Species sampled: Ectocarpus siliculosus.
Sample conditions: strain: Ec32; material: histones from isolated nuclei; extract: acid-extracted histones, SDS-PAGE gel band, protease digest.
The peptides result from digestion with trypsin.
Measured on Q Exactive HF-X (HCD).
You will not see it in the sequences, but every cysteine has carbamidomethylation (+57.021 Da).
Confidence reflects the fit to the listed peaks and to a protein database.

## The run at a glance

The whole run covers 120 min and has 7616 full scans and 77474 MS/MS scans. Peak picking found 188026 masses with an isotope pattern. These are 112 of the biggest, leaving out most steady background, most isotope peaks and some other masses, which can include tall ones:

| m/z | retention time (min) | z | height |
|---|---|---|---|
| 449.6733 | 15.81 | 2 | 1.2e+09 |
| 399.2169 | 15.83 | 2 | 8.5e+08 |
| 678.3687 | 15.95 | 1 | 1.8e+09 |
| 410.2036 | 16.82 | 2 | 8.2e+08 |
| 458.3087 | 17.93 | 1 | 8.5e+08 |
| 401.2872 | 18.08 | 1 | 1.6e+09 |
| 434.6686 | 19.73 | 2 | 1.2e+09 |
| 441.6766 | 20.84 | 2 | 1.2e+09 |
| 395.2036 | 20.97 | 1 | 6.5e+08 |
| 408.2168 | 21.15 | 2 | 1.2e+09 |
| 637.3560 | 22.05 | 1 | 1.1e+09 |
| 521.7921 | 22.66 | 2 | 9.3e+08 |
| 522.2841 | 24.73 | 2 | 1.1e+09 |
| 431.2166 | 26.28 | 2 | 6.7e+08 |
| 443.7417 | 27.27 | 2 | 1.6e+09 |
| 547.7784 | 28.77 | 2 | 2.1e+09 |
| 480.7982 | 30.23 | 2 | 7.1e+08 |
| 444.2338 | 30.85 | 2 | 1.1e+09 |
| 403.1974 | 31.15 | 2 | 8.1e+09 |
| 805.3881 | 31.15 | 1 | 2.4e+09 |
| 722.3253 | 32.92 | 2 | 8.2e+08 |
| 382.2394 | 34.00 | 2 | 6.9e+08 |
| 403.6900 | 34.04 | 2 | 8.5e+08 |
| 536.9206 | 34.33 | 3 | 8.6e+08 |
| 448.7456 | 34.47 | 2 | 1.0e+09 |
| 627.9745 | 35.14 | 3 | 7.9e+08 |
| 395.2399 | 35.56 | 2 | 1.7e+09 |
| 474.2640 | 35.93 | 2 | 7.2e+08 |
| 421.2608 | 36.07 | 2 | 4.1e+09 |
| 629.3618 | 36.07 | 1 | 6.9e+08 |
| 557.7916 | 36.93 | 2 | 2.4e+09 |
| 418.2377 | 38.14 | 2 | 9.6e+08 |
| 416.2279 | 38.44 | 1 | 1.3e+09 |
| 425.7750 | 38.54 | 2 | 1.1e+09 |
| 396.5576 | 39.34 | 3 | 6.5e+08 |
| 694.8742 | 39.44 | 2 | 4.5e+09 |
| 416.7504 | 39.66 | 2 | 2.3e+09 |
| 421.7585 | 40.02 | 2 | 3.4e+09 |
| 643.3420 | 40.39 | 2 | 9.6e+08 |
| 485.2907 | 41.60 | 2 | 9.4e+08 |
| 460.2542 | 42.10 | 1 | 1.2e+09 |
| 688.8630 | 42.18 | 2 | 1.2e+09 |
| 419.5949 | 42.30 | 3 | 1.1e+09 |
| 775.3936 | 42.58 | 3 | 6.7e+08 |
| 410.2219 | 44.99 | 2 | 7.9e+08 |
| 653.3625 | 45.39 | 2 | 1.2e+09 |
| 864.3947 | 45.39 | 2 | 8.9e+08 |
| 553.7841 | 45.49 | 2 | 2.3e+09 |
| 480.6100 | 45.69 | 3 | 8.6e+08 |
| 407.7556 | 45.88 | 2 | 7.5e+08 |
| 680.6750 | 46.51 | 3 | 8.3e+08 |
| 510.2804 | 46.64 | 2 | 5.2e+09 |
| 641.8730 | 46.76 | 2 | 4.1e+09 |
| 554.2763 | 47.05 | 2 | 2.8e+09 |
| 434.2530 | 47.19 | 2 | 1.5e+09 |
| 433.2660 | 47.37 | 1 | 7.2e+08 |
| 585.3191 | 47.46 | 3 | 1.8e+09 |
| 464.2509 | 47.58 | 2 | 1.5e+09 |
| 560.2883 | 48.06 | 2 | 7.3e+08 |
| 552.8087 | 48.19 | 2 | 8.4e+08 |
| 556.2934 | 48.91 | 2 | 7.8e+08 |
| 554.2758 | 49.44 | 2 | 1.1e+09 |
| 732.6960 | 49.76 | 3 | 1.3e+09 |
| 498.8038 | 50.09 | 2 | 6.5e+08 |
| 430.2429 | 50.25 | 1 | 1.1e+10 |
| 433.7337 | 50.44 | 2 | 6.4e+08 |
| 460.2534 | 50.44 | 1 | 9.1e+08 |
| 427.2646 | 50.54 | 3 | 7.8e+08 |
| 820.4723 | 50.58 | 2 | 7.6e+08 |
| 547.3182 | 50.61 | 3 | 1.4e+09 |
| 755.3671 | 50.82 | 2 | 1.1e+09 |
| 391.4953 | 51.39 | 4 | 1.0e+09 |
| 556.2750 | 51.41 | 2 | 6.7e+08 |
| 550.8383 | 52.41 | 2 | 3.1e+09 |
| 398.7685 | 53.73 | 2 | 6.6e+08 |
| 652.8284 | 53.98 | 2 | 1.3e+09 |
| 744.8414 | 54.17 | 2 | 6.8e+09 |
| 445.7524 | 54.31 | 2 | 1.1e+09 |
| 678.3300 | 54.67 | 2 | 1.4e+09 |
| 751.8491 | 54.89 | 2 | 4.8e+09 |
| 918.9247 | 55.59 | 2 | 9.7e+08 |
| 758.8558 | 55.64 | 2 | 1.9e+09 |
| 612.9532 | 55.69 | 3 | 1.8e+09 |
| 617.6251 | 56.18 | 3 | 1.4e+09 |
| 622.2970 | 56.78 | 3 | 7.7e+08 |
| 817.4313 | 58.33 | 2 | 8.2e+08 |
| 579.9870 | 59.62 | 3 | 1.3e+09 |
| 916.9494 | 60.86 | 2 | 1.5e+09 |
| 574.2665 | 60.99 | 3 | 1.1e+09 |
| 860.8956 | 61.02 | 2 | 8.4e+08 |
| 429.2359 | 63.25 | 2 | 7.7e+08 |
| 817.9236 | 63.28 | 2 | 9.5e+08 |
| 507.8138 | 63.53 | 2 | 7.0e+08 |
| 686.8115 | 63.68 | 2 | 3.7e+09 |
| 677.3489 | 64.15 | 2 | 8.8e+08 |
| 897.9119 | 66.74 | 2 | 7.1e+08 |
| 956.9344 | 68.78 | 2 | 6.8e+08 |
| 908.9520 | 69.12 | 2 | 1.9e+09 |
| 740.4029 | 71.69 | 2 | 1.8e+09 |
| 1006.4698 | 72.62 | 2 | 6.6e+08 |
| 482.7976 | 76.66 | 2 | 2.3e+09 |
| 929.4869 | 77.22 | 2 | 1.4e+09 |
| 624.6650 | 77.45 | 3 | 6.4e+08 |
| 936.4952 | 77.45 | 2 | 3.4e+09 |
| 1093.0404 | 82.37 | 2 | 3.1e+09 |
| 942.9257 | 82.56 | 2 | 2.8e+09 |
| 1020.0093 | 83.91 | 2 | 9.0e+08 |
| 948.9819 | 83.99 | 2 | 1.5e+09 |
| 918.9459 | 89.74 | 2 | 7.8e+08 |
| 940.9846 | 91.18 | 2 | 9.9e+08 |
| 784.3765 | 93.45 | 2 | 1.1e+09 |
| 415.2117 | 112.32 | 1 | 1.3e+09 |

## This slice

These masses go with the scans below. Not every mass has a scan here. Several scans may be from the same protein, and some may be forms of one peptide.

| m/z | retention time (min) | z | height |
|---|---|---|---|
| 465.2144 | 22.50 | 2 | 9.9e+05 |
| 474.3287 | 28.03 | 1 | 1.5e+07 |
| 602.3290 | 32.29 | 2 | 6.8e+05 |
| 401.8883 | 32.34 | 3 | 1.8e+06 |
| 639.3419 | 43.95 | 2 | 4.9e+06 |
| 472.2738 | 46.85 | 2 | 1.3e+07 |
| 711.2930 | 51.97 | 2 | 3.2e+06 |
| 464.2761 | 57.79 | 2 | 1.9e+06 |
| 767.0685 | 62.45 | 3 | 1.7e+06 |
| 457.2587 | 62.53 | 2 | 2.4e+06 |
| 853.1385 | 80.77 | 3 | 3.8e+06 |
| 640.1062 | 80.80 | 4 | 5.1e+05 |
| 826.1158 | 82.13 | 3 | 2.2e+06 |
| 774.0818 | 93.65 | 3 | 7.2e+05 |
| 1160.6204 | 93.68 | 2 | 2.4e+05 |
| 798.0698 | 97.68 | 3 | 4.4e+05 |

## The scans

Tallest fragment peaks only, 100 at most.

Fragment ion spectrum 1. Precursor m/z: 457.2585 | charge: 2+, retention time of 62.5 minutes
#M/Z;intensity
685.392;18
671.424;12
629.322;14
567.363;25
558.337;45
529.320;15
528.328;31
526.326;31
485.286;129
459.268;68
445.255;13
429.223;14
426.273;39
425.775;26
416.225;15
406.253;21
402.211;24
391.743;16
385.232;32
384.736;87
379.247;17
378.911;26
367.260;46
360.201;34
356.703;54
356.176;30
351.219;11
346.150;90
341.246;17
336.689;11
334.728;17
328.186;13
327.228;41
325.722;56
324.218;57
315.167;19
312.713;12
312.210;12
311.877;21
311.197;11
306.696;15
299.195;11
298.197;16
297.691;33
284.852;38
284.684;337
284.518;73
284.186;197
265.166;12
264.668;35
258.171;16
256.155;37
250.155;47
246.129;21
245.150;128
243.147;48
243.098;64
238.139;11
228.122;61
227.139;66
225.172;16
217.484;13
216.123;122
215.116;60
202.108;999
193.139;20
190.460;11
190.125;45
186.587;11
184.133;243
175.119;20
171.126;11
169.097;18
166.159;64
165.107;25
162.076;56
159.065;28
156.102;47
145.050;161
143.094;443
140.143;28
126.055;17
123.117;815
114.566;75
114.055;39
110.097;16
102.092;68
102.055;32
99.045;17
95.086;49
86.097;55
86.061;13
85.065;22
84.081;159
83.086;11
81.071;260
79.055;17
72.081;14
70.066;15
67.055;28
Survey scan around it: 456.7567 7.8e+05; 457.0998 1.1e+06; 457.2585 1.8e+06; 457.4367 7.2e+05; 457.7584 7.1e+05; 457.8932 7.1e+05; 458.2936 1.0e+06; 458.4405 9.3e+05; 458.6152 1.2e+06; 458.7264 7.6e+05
What it could be:
  (ac)-AELVVGQR [0.90]
Protein: Novel Sm-like protein with long N-and C-terminal domains (LSm12, D7G4D1)
Fragment annotation:
ion	m/z
y1	175.119
y3	360.201
y4	459.268
y5	558.337
y6	671.424
b1	114.055
b2	243.098
a1	86.061
a3	328.186
imm. V	72.081
imm. L/I	86.097
imm. E	102.055

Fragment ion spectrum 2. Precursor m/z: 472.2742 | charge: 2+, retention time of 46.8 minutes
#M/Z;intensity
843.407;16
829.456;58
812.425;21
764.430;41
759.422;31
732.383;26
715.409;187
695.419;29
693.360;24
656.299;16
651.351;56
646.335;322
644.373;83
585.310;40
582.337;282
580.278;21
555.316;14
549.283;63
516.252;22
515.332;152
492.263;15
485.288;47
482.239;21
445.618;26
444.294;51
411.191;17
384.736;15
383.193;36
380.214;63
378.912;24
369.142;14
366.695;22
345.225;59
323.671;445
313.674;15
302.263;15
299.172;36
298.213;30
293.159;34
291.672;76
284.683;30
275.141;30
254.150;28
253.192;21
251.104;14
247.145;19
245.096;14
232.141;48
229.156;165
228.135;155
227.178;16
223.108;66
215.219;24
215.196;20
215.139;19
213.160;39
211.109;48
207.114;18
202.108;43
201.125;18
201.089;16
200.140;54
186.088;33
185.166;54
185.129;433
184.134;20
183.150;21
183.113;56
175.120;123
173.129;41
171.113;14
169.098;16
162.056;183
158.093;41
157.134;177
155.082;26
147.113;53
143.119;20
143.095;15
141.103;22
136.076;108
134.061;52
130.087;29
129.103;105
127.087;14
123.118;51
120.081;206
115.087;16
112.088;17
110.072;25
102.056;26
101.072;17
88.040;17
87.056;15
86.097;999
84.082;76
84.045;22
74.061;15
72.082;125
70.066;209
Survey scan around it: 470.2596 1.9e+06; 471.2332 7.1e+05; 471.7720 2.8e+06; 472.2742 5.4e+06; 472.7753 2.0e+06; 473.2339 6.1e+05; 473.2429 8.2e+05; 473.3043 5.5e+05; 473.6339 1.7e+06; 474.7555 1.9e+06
What it could be:
  LALPGM(ox)VAR [0.85]
Protein: 3-ketoacyl-CoA reductase (Esi_0180_0009, D7FNT1)
Fragment annotation:
ion	m/z
y1	175.120
y3	345.225
y4	492.263
y5	549.283
y5++	275.141
y6	646.335
y6++	323.671
y7	759.422
y7++	380.214
b2	185.129
b3	298.213
y1-NH3	158.093
y5-CH4SO	485.288
y6-CH4SO	582.337
y6-CH4SO++	291.672
y7-CH4SO	695.419
a2	157.134
int PG-CO	127.087
int VA-CO	143.119
int PG	155.082
int VA	171.113
imm. P	70.066
imm. V	72.082
imm. L/I	86.097
imm. R-NH3	112.088
Probably mixed in: INAEAVLGR (2+), giving b2 228.135, y2 232.141, b3 299.172, y4 444.294, y5 515.332, y6 644.373, y7 715.409, y8 829.456

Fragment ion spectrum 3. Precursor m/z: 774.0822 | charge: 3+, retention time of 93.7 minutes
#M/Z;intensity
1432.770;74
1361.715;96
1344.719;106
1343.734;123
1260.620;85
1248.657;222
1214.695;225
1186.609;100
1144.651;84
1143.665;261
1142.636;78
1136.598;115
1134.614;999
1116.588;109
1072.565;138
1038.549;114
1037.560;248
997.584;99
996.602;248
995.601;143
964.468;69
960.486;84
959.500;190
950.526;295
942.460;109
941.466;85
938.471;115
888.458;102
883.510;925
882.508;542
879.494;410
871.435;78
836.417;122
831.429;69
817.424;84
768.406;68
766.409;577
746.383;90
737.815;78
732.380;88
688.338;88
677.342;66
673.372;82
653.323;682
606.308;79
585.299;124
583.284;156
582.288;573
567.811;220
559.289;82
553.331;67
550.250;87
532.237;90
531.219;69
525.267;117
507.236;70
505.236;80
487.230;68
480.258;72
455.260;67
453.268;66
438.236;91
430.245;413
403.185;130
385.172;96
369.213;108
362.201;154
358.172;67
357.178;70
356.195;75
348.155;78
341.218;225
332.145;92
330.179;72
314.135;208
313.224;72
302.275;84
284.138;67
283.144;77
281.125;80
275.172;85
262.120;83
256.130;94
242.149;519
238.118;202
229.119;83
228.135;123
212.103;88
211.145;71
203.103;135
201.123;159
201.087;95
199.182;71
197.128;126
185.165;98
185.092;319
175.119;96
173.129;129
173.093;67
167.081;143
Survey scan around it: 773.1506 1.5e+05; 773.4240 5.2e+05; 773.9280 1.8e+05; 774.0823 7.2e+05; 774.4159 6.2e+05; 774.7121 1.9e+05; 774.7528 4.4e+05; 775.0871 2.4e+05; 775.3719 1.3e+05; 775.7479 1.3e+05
What it could be:
  GAIVNFGSAAALNPSALLAGYSGAK [0.99]
Protein: 3-ketoacyl-CoA reductase (Esi_0180_0009, D7FNT1)
Fragment annotation:
ion	m/z
y3	275.172
y4	362.201
y5	525.267
y6	582.288
y7	653.323
y8	766.409
y9	879.494
y10	950.526
y11	1037.560
y12	1134.614
y12++	567.811
y13	1248.657
y15	1432.770
b3	242.149
b4	341.218
b5	455.260
b8	746.383
b9	817.424
b10	888.458
b11	959.500
y2-NH3	201.123
y4-NH3++	173.093
y14-H2O	1343.734
y14-NH3	1344.719
b5-NH3	438.236
b6-NH3	585.299
b10-NH3	871.435
b11-NH3	942.460
a4	313.224
p-NH3+++	768.406
int PS-H2O	167.081
int PS	185.092
int NP	212.103
int LN	228.135
int PSA-H2O	238.118
int PSA	256.130
int NF	262.120
int PSAL	369.213
int PSALLA	553.331
Probably mixed in: TTEAFLPLLEPWK (2+), giving b2 203.103, b3 332.145, b4 403.185, y3 430.245, b5 550.250, y4 559.289, y7 882.508

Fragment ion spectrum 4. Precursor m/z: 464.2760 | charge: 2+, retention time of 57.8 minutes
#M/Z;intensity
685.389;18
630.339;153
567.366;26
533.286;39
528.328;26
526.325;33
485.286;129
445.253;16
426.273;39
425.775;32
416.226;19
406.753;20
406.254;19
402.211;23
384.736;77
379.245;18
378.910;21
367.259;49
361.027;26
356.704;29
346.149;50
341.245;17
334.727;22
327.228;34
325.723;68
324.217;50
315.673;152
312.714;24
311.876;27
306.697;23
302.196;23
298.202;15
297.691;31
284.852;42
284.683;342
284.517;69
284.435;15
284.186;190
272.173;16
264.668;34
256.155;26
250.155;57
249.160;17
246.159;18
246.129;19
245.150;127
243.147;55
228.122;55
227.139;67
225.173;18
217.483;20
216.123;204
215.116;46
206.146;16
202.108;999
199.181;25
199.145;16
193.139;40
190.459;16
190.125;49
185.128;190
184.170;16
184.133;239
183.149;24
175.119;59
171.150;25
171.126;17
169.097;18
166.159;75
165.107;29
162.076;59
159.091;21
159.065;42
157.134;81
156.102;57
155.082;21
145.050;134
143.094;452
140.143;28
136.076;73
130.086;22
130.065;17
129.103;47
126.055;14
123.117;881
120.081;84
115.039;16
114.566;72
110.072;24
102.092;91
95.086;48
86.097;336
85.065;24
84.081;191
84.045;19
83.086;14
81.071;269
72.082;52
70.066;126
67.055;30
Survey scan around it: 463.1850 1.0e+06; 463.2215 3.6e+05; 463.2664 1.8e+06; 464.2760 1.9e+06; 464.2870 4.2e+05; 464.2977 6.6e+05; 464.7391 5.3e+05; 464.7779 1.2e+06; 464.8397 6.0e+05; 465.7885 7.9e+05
Against scan 2, the neutral mass is about 16.00 Da lighter. Shared peaks include that scan's b2 and y1. Shifted by that mass, divided by the ion's charge: scan 2's y5 to 533.286, y6 to 630.339, y6++ to 315.673.
What it could be:
  LALPGMVAR [0.95]
Protein: 3-ketoacyl-CoA reductase (Esi_0180_0009, D7FNT1)
Fragment annotation:
ion	m/z
y1	175.119
y2	246.159
y5	533.286
y6	630.339
y6++	315.673
b2	185.128
a2	157.134
imm. P	70.066
imm. V	72.082
imm. L/I	86.097

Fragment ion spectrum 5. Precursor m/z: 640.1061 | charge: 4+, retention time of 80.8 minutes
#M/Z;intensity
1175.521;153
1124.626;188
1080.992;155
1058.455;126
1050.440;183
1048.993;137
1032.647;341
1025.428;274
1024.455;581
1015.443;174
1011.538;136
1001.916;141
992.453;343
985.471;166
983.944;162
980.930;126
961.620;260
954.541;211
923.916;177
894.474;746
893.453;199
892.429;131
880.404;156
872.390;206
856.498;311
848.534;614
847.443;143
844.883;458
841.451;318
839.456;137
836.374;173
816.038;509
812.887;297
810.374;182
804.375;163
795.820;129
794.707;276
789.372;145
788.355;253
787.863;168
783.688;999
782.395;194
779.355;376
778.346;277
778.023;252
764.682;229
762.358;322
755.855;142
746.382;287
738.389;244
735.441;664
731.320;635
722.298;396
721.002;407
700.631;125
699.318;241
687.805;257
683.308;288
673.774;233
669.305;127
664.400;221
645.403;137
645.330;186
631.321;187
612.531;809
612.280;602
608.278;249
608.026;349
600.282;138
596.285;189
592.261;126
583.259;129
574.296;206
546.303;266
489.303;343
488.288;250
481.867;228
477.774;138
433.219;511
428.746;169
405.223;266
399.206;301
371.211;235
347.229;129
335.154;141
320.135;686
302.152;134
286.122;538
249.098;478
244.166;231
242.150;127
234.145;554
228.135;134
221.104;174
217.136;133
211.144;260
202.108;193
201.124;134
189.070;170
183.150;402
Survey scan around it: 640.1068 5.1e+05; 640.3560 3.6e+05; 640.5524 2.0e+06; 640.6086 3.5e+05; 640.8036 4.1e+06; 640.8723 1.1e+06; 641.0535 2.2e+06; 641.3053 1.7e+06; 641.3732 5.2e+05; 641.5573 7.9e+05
What it could be:
  VAAAIADKDVGILVNNVGVSYPFPK [0.90]
Protein: 3-ketoacyl-CoA reductase (Esi_0180_0009, D7FNT1)
Fragment annotation:
ion	m/z
y2	244.166
y4	488.288
y6	738.389
y8	894.474
b3	242.150
b10	954.541
b10++	477.774
b11	1011.538
b12	1124.626

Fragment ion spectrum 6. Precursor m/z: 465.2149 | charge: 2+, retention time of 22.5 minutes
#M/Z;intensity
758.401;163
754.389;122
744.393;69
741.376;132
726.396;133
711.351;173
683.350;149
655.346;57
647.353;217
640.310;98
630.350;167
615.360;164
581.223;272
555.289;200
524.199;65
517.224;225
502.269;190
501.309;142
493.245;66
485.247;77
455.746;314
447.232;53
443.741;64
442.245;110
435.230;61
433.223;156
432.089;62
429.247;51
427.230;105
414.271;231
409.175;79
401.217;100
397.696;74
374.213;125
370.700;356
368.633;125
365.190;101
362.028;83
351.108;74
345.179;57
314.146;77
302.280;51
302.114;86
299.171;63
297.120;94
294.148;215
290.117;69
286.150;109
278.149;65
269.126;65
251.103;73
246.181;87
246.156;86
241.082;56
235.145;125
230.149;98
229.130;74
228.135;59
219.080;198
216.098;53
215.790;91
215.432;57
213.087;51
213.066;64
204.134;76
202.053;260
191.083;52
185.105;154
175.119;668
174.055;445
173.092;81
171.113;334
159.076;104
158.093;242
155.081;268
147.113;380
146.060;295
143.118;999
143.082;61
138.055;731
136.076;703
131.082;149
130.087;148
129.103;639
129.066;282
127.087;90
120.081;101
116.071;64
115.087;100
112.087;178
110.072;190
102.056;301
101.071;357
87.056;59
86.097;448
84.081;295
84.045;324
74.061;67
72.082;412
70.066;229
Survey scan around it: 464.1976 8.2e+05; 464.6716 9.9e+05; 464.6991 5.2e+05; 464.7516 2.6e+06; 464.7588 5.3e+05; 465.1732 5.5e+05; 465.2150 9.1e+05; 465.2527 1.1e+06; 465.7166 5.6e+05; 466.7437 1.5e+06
What it could be:
  AM(ox)AFQM(ox)AK [0.90]
Protein: 3-ketoacyl-CoA reductase (Esi_0180_0009, D7FNT1)
Fragment annotation:
ion	m/z
y1	147.113
y3	365.190
y4	493.245
y5	640.310
y6	711.351
b2	219.080
b3	290.117
y1-H2O	129.103
y1-NH3	130.087
y4-CH4SO	429.247
y6-CH4SO	647.353
b2-CH4SO	155.081
a2	191.083
imm. Q-NH3	84.045
imm. K-NH3	84.081
imm. Q	101.071
imm. F	120.081

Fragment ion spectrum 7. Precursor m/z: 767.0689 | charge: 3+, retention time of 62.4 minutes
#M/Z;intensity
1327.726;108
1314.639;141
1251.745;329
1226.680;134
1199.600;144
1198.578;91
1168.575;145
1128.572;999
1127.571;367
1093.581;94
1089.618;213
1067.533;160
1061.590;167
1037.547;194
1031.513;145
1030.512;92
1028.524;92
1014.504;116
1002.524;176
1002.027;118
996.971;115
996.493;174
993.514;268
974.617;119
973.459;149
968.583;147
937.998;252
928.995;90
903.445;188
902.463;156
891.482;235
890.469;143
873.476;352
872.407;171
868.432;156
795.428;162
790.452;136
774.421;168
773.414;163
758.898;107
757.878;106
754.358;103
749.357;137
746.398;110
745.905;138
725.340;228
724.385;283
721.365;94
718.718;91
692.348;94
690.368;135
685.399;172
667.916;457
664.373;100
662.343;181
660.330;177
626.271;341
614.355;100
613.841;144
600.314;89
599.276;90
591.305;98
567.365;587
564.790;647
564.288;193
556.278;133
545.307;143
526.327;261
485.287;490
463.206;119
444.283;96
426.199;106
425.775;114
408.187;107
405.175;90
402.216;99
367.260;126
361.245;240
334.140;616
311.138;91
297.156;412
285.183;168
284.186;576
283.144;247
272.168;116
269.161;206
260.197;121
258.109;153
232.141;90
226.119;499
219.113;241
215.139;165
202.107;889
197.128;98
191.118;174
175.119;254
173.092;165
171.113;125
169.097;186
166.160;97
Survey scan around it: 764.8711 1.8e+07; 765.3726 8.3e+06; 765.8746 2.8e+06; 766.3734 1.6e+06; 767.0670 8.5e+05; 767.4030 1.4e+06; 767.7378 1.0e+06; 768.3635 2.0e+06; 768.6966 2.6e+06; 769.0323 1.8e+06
What it could be:
  AGPAQEGVVYTHDALTNTITIK [0.99]
Protein: Novel Sm-like protein with long N-and C-terminal domains (LSm12, D7G4D1)
Fragment annotation:
ion	m/z
y2	260.197
y3	361.245
y10	1089.618
y10++	545.307
y11	1226.680
y11++	613.841
y12	1327.726
y14++	795.428
y16++	873.476
y17++	937.998
y18++	1002.027
y19++	1037.547
y20+++	724.385
b3	226.119
b4	297.156
y17-H2O++	928.995
y18-NH3++	993.514
b5-NH3	408.187
a4	269.161
int PAQE	426.199
y18++ M+1	1002.524
Probably mixed in: FADAPQEIDAELGR (2+), giving y1 175.119, b2 219.113, y2 232.141, b3 334.140, b4 405.175, y6 660.330, y7 773.414, y8 902.463, y9 1030.512, y10 1127.571

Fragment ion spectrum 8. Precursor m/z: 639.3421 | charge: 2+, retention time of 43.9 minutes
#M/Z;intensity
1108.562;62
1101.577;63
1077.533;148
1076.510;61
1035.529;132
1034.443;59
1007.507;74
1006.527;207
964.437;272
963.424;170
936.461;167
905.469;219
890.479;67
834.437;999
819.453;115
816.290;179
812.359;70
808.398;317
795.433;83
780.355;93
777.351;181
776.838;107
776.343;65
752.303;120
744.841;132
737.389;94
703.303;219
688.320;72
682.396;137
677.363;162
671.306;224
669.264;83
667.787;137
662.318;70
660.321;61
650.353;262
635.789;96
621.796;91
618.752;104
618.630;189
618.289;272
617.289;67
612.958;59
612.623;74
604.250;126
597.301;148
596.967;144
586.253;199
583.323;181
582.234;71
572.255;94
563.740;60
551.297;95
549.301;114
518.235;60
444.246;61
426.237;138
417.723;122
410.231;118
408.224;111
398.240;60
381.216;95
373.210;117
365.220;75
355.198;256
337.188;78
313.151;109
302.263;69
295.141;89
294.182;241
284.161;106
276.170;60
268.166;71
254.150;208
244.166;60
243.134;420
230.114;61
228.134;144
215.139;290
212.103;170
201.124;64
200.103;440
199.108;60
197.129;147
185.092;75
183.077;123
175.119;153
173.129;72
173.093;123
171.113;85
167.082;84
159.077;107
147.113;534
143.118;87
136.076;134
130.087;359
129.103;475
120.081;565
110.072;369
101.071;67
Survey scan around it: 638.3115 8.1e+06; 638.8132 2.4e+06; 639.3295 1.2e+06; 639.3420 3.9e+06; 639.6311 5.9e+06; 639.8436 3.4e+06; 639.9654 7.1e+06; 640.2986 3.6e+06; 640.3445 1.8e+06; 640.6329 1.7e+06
What it could be:
  ASLTAPSPATYAK [0.99]
Protein: 3-ketoacyl-CoA reductase (Esi_0180_0009, D7FNT1)
Fragment annotation:
ion	m/z
y1	147.113
y3	381.216
y6	650.353
y7	737.389
y8	834.437
y8++	417.723
y9	905.469
y10	1006.527
b2	159.077
b4	373.210
b5	444.246
y1-H2O	129.103
y1-NH3	130.087
y2-NH3	201.124
y11-H2O++	551.297
b3-H2O	254.150
b4-H2O	355.198
b5-H2O	426.237
a3	244.166
imm. Y	136.076
Probably mixed in: M(ox)RYDSM(ox)PNAHVAFAFK (3+), giving y2 294.182, y3 365.220, b4 582.234, y5 583.323, b5 669.264, y6 682.396, y7 819.453

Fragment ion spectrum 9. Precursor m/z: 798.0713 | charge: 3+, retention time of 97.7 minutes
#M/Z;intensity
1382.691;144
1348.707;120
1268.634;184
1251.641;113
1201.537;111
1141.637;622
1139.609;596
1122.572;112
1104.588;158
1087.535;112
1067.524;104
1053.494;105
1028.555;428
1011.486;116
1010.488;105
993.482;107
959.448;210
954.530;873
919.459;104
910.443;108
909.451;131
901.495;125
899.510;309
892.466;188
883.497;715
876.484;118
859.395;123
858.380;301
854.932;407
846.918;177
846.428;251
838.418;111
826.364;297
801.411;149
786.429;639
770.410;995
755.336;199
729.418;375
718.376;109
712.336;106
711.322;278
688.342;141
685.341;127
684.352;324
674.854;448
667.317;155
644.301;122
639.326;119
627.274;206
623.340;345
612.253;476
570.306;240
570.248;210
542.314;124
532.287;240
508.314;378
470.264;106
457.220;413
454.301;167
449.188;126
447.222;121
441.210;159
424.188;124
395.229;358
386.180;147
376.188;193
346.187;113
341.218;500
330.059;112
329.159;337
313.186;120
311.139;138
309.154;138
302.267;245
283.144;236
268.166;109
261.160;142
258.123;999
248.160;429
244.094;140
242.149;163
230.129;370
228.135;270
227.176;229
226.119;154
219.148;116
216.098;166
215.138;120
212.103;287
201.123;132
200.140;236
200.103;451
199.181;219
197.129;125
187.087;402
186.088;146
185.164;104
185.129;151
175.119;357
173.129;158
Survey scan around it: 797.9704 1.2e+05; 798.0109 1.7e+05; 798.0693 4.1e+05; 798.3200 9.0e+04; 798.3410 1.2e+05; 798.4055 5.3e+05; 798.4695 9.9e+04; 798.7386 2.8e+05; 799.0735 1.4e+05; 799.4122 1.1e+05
What it could be:
  AWAQINPGATNEGQAIFDLFTK [0.99]
Protein: Novel Sm-like protein with long N-and C-terminal domains (LSm12, D7G4D1)
Fragment annotation:
ion	m/z
y2	248.160
y3	395.229
y4	508.314
y5	623.340
y6	770.410
y7	883.497
y8	954.530
y10	1139.609
y12	1382.691
y16++	854.932
b2	258.123
b3	329.159
b4	457.220
b5	570.306
b6	684.352
b8	838.418
b9	909.451
y10-NH3	1122.572
b6-NH3	667.317
b10-NH3	993.482
a2	230.129
int PGA	226.119
int AQI	313.186
int IFD	376.188
int WAQ	386.180
int PGATN	441.210
int AIFD	447.222
int PGATNE	570.248

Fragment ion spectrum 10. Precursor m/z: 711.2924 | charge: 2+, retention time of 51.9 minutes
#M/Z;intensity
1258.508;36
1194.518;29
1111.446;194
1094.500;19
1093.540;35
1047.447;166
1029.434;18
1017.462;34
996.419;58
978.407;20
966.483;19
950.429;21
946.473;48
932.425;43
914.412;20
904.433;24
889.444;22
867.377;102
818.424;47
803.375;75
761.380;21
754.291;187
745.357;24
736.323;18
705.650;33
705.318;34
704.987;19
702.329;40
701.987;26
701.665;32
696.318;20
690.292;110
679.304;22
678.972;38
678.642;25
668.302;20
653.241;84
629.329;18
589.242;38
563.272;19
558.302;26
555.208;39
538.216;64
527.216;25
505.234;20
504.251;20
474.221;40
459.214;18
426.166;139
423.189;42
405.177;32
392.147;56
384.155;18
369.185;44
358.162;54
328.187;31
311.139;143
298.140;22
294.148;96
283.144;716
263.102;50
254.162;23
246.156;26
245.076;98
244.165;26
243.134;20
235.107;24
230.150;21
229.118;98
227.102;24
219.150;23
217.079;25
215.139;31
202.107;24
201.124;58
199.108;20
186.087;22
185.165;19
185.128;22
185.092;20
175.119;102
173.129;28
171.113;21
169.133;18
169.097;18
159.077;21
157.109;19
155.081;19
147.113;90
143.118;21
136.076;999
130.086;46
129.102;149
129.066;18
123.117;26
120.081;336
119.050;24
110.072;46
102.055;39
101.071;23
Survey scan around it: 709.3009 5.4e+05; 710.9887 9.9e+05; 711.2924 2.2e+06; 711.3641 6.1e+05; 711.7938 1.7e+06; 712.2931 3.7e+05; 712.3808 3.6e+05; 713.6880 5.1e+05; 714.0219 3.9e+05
What it could be:
  YFDELTDDEM(ox)K [0.99]
Protein: 3-ketoacyl-CoA reductase (Esi_0180_0009, D7FNT1)
Fragment annotation:
ion	m/z
y1	147.113
y2	294.148
y3	423.189
y4	538.216
y5	653.241
y6	754.291
y7	867.377
y8	996.419
y9	1111.446
y10	1258.508
b2	311.139
b3	426.166
b4	555.208
y1-H2O	129.102
y1-NH3	130.086
y2-CH4SO	230.150
y3-H2O	405.177
y4-CH4SO	474.221
y5-CH4SO	589.242
y6-CH4SO	690.292
y7-CH4SO	803.375
y8-CH4SO	932.425
y8-H2O	978.407
y9-CH4SO	1047.447
y10-CH4SO	1194.518
a2	283.144
a4	527.216
int LT	215.139
int FD-CO	235.107
int EL	243.134
int DE	245.076
int FD	263.102
int DEL	358.162
int FDE	392.147
imm. E	102.055
imm. F	120.081
imm. Y	136.076

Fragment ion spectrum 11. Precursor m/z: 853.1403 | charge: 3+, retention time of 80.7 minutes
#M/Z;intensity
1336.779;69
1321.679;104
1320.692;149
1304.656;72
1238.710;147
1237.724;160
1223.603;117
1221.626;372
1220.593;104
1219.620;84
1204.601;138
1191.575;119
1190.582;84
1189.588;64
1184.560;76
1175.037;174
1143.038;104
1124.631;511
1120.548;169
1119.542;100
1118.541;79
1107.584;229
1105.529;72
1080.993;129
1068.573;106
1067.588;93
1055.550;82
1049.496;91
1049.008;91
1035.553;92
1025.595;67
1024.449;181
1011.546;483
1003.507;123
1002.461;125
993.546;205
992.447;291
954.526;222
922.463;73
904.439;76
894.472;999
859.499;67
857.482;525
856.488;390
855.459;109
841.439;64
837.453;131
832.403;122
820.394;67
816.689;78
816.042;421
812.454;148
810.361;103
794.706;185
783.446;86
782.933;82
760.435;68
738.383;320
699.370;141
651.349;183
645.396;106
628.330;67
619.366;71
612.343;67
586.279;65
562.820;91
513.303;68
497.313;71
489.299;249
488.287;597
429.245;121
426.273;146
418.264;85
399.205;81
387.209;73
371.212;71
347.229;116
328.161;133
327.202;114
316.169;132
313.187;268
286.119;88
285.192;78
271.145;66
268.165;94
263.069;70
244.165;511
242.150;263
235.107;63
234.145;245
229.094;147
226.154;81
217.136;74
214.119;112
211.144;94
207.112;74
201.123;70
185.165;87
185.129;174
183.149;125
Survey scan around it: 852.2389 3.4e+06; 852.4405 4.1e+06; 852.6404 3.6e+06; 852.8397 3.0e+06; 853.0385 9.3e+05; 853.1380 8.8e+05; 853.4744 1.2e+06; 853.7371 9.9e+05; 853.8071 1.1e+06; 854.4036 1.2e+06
The same neutral mass as scan 5, in a different charge state and at about the same time. The peaks in common include that scan's b3, b10, b11, b12, y2, y4, y6 and y8.
What it could be:
  VAAAIADKDVGILVNNVGVSYPFPK [0.99]
Protein: 3-ketoacyl-CoA reductase (Esi_0180_0009, D7FNT1)
Fragment annotation:
ion	m/z
y2	244.165
y4	488.287
y5	651.349
y6	738.383
y7	837.453
y8	894.472
y9	993.546
y10	1107.584
y11	1221.626
y12	1320.692
b3	242.150
b4	313.187
b5	426.273
b6	497.313
b7	612.343
b9	855.459
b10	954.526
b11	1011.546
b12	1124.631
b12++	562.820
b13	1237.724
b13++	619.366
b14	1336.779
b16++	782.933
b21++	1035.553
y2-H2O	226.154
y11-NH3	1204.601
a4	285.192
int AI	185.129
int VN	214.119
int NN	229.094
int LVN	327.202
int VNN	328.161

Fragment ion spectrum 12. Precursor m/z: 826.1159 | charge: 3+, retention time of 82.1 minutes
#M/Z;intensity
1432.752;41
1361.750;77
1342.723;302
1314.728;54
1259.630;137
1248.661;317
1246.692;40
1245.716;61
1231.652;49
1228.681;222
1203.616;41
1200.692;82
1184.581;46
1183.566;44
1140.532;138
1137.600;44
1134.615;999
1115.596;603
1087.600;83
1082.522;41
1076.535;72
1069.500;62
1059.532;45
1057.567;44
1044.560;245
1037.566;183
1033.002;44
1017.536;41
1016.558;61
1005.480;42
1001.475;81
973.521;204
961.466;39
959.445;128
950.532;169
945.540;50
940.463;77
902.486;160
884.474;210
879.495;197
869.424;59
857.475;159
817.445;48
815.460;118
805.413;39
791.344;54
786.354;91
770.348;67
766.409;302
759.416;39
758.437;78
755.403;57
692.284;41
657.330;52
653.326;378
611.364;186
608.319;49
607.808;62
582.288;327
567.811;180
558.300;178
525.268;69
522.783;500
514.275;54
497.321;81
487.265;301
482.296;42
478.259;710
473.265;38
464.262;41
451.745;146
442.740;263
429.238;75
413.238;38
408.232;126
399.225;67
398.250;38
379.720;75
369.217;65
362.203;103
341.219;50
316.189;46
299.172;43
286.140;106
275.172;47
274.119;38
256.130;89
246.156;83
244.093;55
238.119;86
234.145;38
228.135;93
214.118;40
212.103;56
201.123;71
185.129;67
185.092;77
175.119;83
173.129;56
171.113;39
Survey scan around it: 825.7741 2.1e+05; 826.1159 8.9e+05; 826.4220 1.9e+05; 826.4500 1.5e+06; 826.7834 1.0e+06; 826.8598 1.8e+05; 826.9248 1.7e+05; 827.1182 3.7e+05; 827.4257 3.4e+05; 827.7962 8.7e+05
Against scan 3, this peptide measures about 156.10 Da heavier. Shared peaks include scan 3's y7, y8, y9, y10, y11, y12, y12++ and y13. Moved by the same mass: that scan's b3 to 398.250 (b4 here), b4 to 497.321 (b5 here), b5 to 611.364 (b6 here), b8 to 902.486 (b9 here), b9 to 973.521 (b10 here).
What it could be:
  RGAIVNFGSAAALNPSALLAGYSGAK [0.99]
Protein: 3-ketoacyl-CoA reductase (Esi_0180_0009, D7FNT1)
Fragment annotation:
ion	m/z
y3	275.172
y4	362.203
y5	525.268
y6	582.288
y7	653.326
y8	766.409
y9	879.495
y10	950.532
y11	1037.566
y12	1134.615
y12++	567.811
y13	1248.661
y14	1361.750
b4	398.250
b5	497.321
b6	611.364
b7	758.437
b7++	379.720
b8	815.460
b8++	408.232
b9	902.486
b9++	451.745
b10	973.521
b10++	487.265
b11	1044.560
b11++	522.783
b12	1115.596
b12++	558.300
b13	1228.681
b14	1342.723
y2-NH3	201.123
b8-H2O++	399.225
b9-H2O	884.474
b9-H2O++	442.740
b10-H2O++	478.259
b11-NH3++	514.275
b16-NH3++	755.403
a11	1016.558
a12	1087.600
a13	1200.692
a14	1314.728
int PS	185.092
int AI	185.129
int NP	212.103
int VN	214.118
int LN	228.135
int PSA-H2O	238.119
int PSA	256.130
int ALN	299.172
int GAIV	341.219
int PSAL	369.217
int PSALL	482.296

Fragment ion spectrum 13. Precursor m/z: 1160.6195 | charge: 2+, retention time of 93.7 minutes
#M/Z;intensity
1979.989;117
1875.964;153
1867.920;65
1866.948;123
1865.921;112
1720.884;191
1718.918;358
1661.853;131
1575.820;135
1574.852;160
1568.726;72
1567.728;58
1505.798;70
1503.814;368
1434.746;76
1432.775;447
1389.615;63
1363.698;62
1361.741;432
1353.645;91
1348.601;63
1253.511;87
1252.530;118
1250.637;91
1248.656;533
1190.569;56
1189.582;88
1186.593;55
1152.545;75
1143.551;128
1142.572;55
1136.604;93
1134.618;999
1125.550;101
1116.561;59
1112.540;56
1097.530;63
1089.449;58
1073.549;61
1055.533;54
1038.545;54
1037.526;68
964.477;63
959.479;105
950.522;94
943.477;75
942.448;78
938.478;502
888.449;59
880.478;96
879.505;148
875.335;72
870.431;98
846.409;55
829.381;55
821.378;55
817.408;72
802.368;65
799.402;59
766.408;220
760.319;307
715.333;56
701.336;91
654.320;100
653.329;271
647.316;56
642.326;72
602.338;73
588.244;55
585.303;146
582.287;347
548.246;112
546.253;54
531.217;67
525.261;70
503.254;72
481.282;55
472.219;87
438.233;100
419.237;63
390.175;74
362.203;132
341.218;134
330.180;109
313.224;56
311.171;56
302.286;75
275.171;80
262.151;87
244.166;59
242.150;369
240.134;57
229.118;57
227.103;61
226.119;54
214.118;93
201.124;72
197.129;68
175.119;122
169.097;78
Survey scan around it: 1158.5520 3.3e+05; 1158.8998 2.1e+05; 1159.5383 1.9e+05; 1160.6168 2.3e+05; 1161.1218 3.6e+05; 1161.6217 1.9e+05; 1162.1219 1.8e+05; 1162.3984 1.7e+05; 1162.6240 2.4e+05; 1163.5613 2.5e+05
The same neutral mass as scan 3, in a different charge state and at about the same time. Recurring here: scan 3's y6, y7, y8, y9, y10, y12, y13 and y15.
What it could be:
  GAIVNFGSAAALNPSALLAGYSGAK [0.99]
Protein: 3-ketoacyl-CoA reductase (Esi_0180_0009, D7FNT1)
Fragment annotation:
ion	m/z
y3	275.171
y4	362.203
y5	525.261
y6	582.287
y7	653.329
y8	766.408
y9	879.505
y10	950.522
y12	1134.618
y13	1248.656
y14	1361.741
y15	1432.775
y16	1503.814
y17	1574.852
y18	1661.853
y19	1718.918
y21	1979.989
b3	242.150
b4	341.218
b6	602.338
b9	817.408
b10	888.449
b11	959.479
y2-NH3	201.124
b5-NH3	438.233
b6-NH3	585.303
b7-NH3	642.326
b9-H2O	799.402
b10-H2O	870.431
b12-NH3	1055.533
a4	313.224
int VN	214.118

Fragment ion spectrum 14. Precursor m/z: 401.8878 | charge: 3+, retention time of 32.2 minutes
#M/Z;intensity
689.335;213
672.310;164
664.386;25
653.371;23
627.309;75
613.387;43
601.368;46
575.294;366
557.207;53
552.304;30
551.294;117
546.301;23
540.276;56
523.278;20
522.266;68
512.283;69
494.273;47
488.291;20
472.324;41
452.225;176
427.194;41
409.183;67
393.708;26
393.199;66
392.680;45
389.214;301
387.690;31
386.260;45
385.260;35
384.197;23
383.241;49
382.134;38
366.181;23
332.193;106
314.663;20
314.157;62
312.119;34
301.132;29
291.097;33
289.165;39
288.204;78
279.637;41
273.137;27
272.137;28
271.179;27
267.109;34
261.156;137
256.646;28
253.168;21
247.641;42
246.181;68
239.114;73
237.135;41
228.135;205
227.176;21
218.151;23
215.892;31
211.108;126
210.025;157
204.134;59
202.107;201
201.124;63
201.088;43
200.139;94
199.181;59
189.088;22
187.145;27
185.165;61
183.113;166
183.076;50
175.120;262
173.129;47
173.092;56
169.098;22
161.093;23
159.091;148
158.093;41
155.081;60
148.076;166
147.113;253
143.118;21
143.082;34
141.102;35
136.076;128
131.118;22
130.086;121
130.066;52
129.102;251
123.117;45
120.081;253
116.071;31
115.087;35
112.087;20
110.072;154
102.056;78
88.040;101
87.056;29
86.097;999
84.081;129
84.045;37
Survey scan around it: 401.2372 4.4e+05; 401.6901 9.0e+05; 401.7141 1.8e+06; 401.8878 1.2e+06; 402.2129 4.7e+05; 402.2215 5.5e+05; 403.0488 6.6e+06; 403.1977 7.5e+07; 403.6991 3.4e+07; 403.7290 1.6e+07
What it could be:
  THSTILVYNR [0.99]
Protein: Novel Sm-like protein with long N-and C-terminal domains (LSm12, D7G4D1)
Fragment annotation:
ion	m/z
y1	175.120
y2	289.165
y3	452.225
y4	551.294
y5	664.386
b2	239.114
b4	427.194
b5	540.276
b6	653.371
y1-NH3	158.093
y2-NH3	272.137
b4-H2O	409.183
b5-H2O	522.266
a5	512.283
imm. L/I	86.097
imm. N	87.056
imm. H	110.072
imm. R-NH3	112.087
imm. Y	136.076
Probably mixed in: LNWGAGGK (2+), giving y1 147.113, y2 204.134, b2 228.135, y3 261.156, y4 332.193, y5 389.214, y6 575.294, y7 689.335

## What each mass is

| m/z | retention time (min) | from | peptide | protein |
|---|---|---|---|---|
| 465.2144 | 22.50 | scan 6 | AM(ox)AFQM(ox)AK | 3-ketoacyl-CoA reductase (D7FNT1) |
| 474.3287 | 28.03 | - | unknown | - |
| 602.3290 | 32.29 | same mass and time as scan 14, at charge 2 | THSTILVYNR | LSm12 |
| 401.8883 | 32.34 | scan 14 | THSTILVYNR | LSm12 |
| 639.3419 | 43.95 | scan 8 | ASLTAPSPATYAK | 3-ketoacyl-CoA reductase (D7FNT1) |
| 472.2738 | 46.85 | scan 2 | LALPGM(ox)VAR | 3-ketoacyl-CoA reductase (D7FNT1) |
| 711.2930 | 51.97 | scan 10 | YFDELTDDEM(ox)K | 3-ketoacyl-CoA reductase (D7FNT1) |
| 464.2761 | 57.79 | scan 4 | LALPGMVAR | 3-ketoacyl-CoA reductase (D7FNT1) |
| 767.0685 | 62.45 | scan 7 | AGPAQEGVVYTHDALTNTITIK | LSm12 |
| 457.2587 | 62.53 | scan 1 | (ac)-AELVVGQR | LSm12 |
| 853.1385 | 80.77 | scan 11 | VAAAIADKDVGILVNNVGVSYPFPK | 3-ketoacyl-CoA reductase (D7FNT1) |
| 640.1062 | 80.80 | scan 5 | VAAAIADKDVGILVNNVGVSYPFPK | 3-ketoacyl-CoA reductase (D7FNT1) |
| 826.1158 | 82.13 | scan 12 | RGAIVNFGSAAALNPSALLAGYSGAK | 3-ketoacyl-CoA reductase (D7FNT1) |
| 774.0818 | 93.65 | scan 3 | GAIVNFGSAAALNPSALLAGYSGAK | 3-ketoacyl-CoA reductase (D7FNT1) |
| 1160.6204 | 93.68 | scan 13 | GAIVNFGSAAALNPSALLAGYSGAK | 3-ketoacyl-CoA reductase (D7FNT1) |
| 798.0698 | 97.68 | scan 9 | AWAQINPGATNEGQAIFDLFTK | LSm12 |

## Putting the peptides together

- Scans 1, 7, 9 and 14: 4 peptides of Novel Sm-like protein with long N-and C-terminal domains (LSm12, D7G4D1). These scans cover residues 2-9, 16-37, 45-54 and 96-117 of its 175 residues.
- Scans 2, 3, 4, 5, 6, 8, 10, 11, 12 and 13: 7 peptides of 3-ketoacyl-CoA reductase (Esi_0180_0009, D7FNT1). These scans cover residues 108-115, 164-199, 215-223, 225-250 and 289-301 of its 356 residues.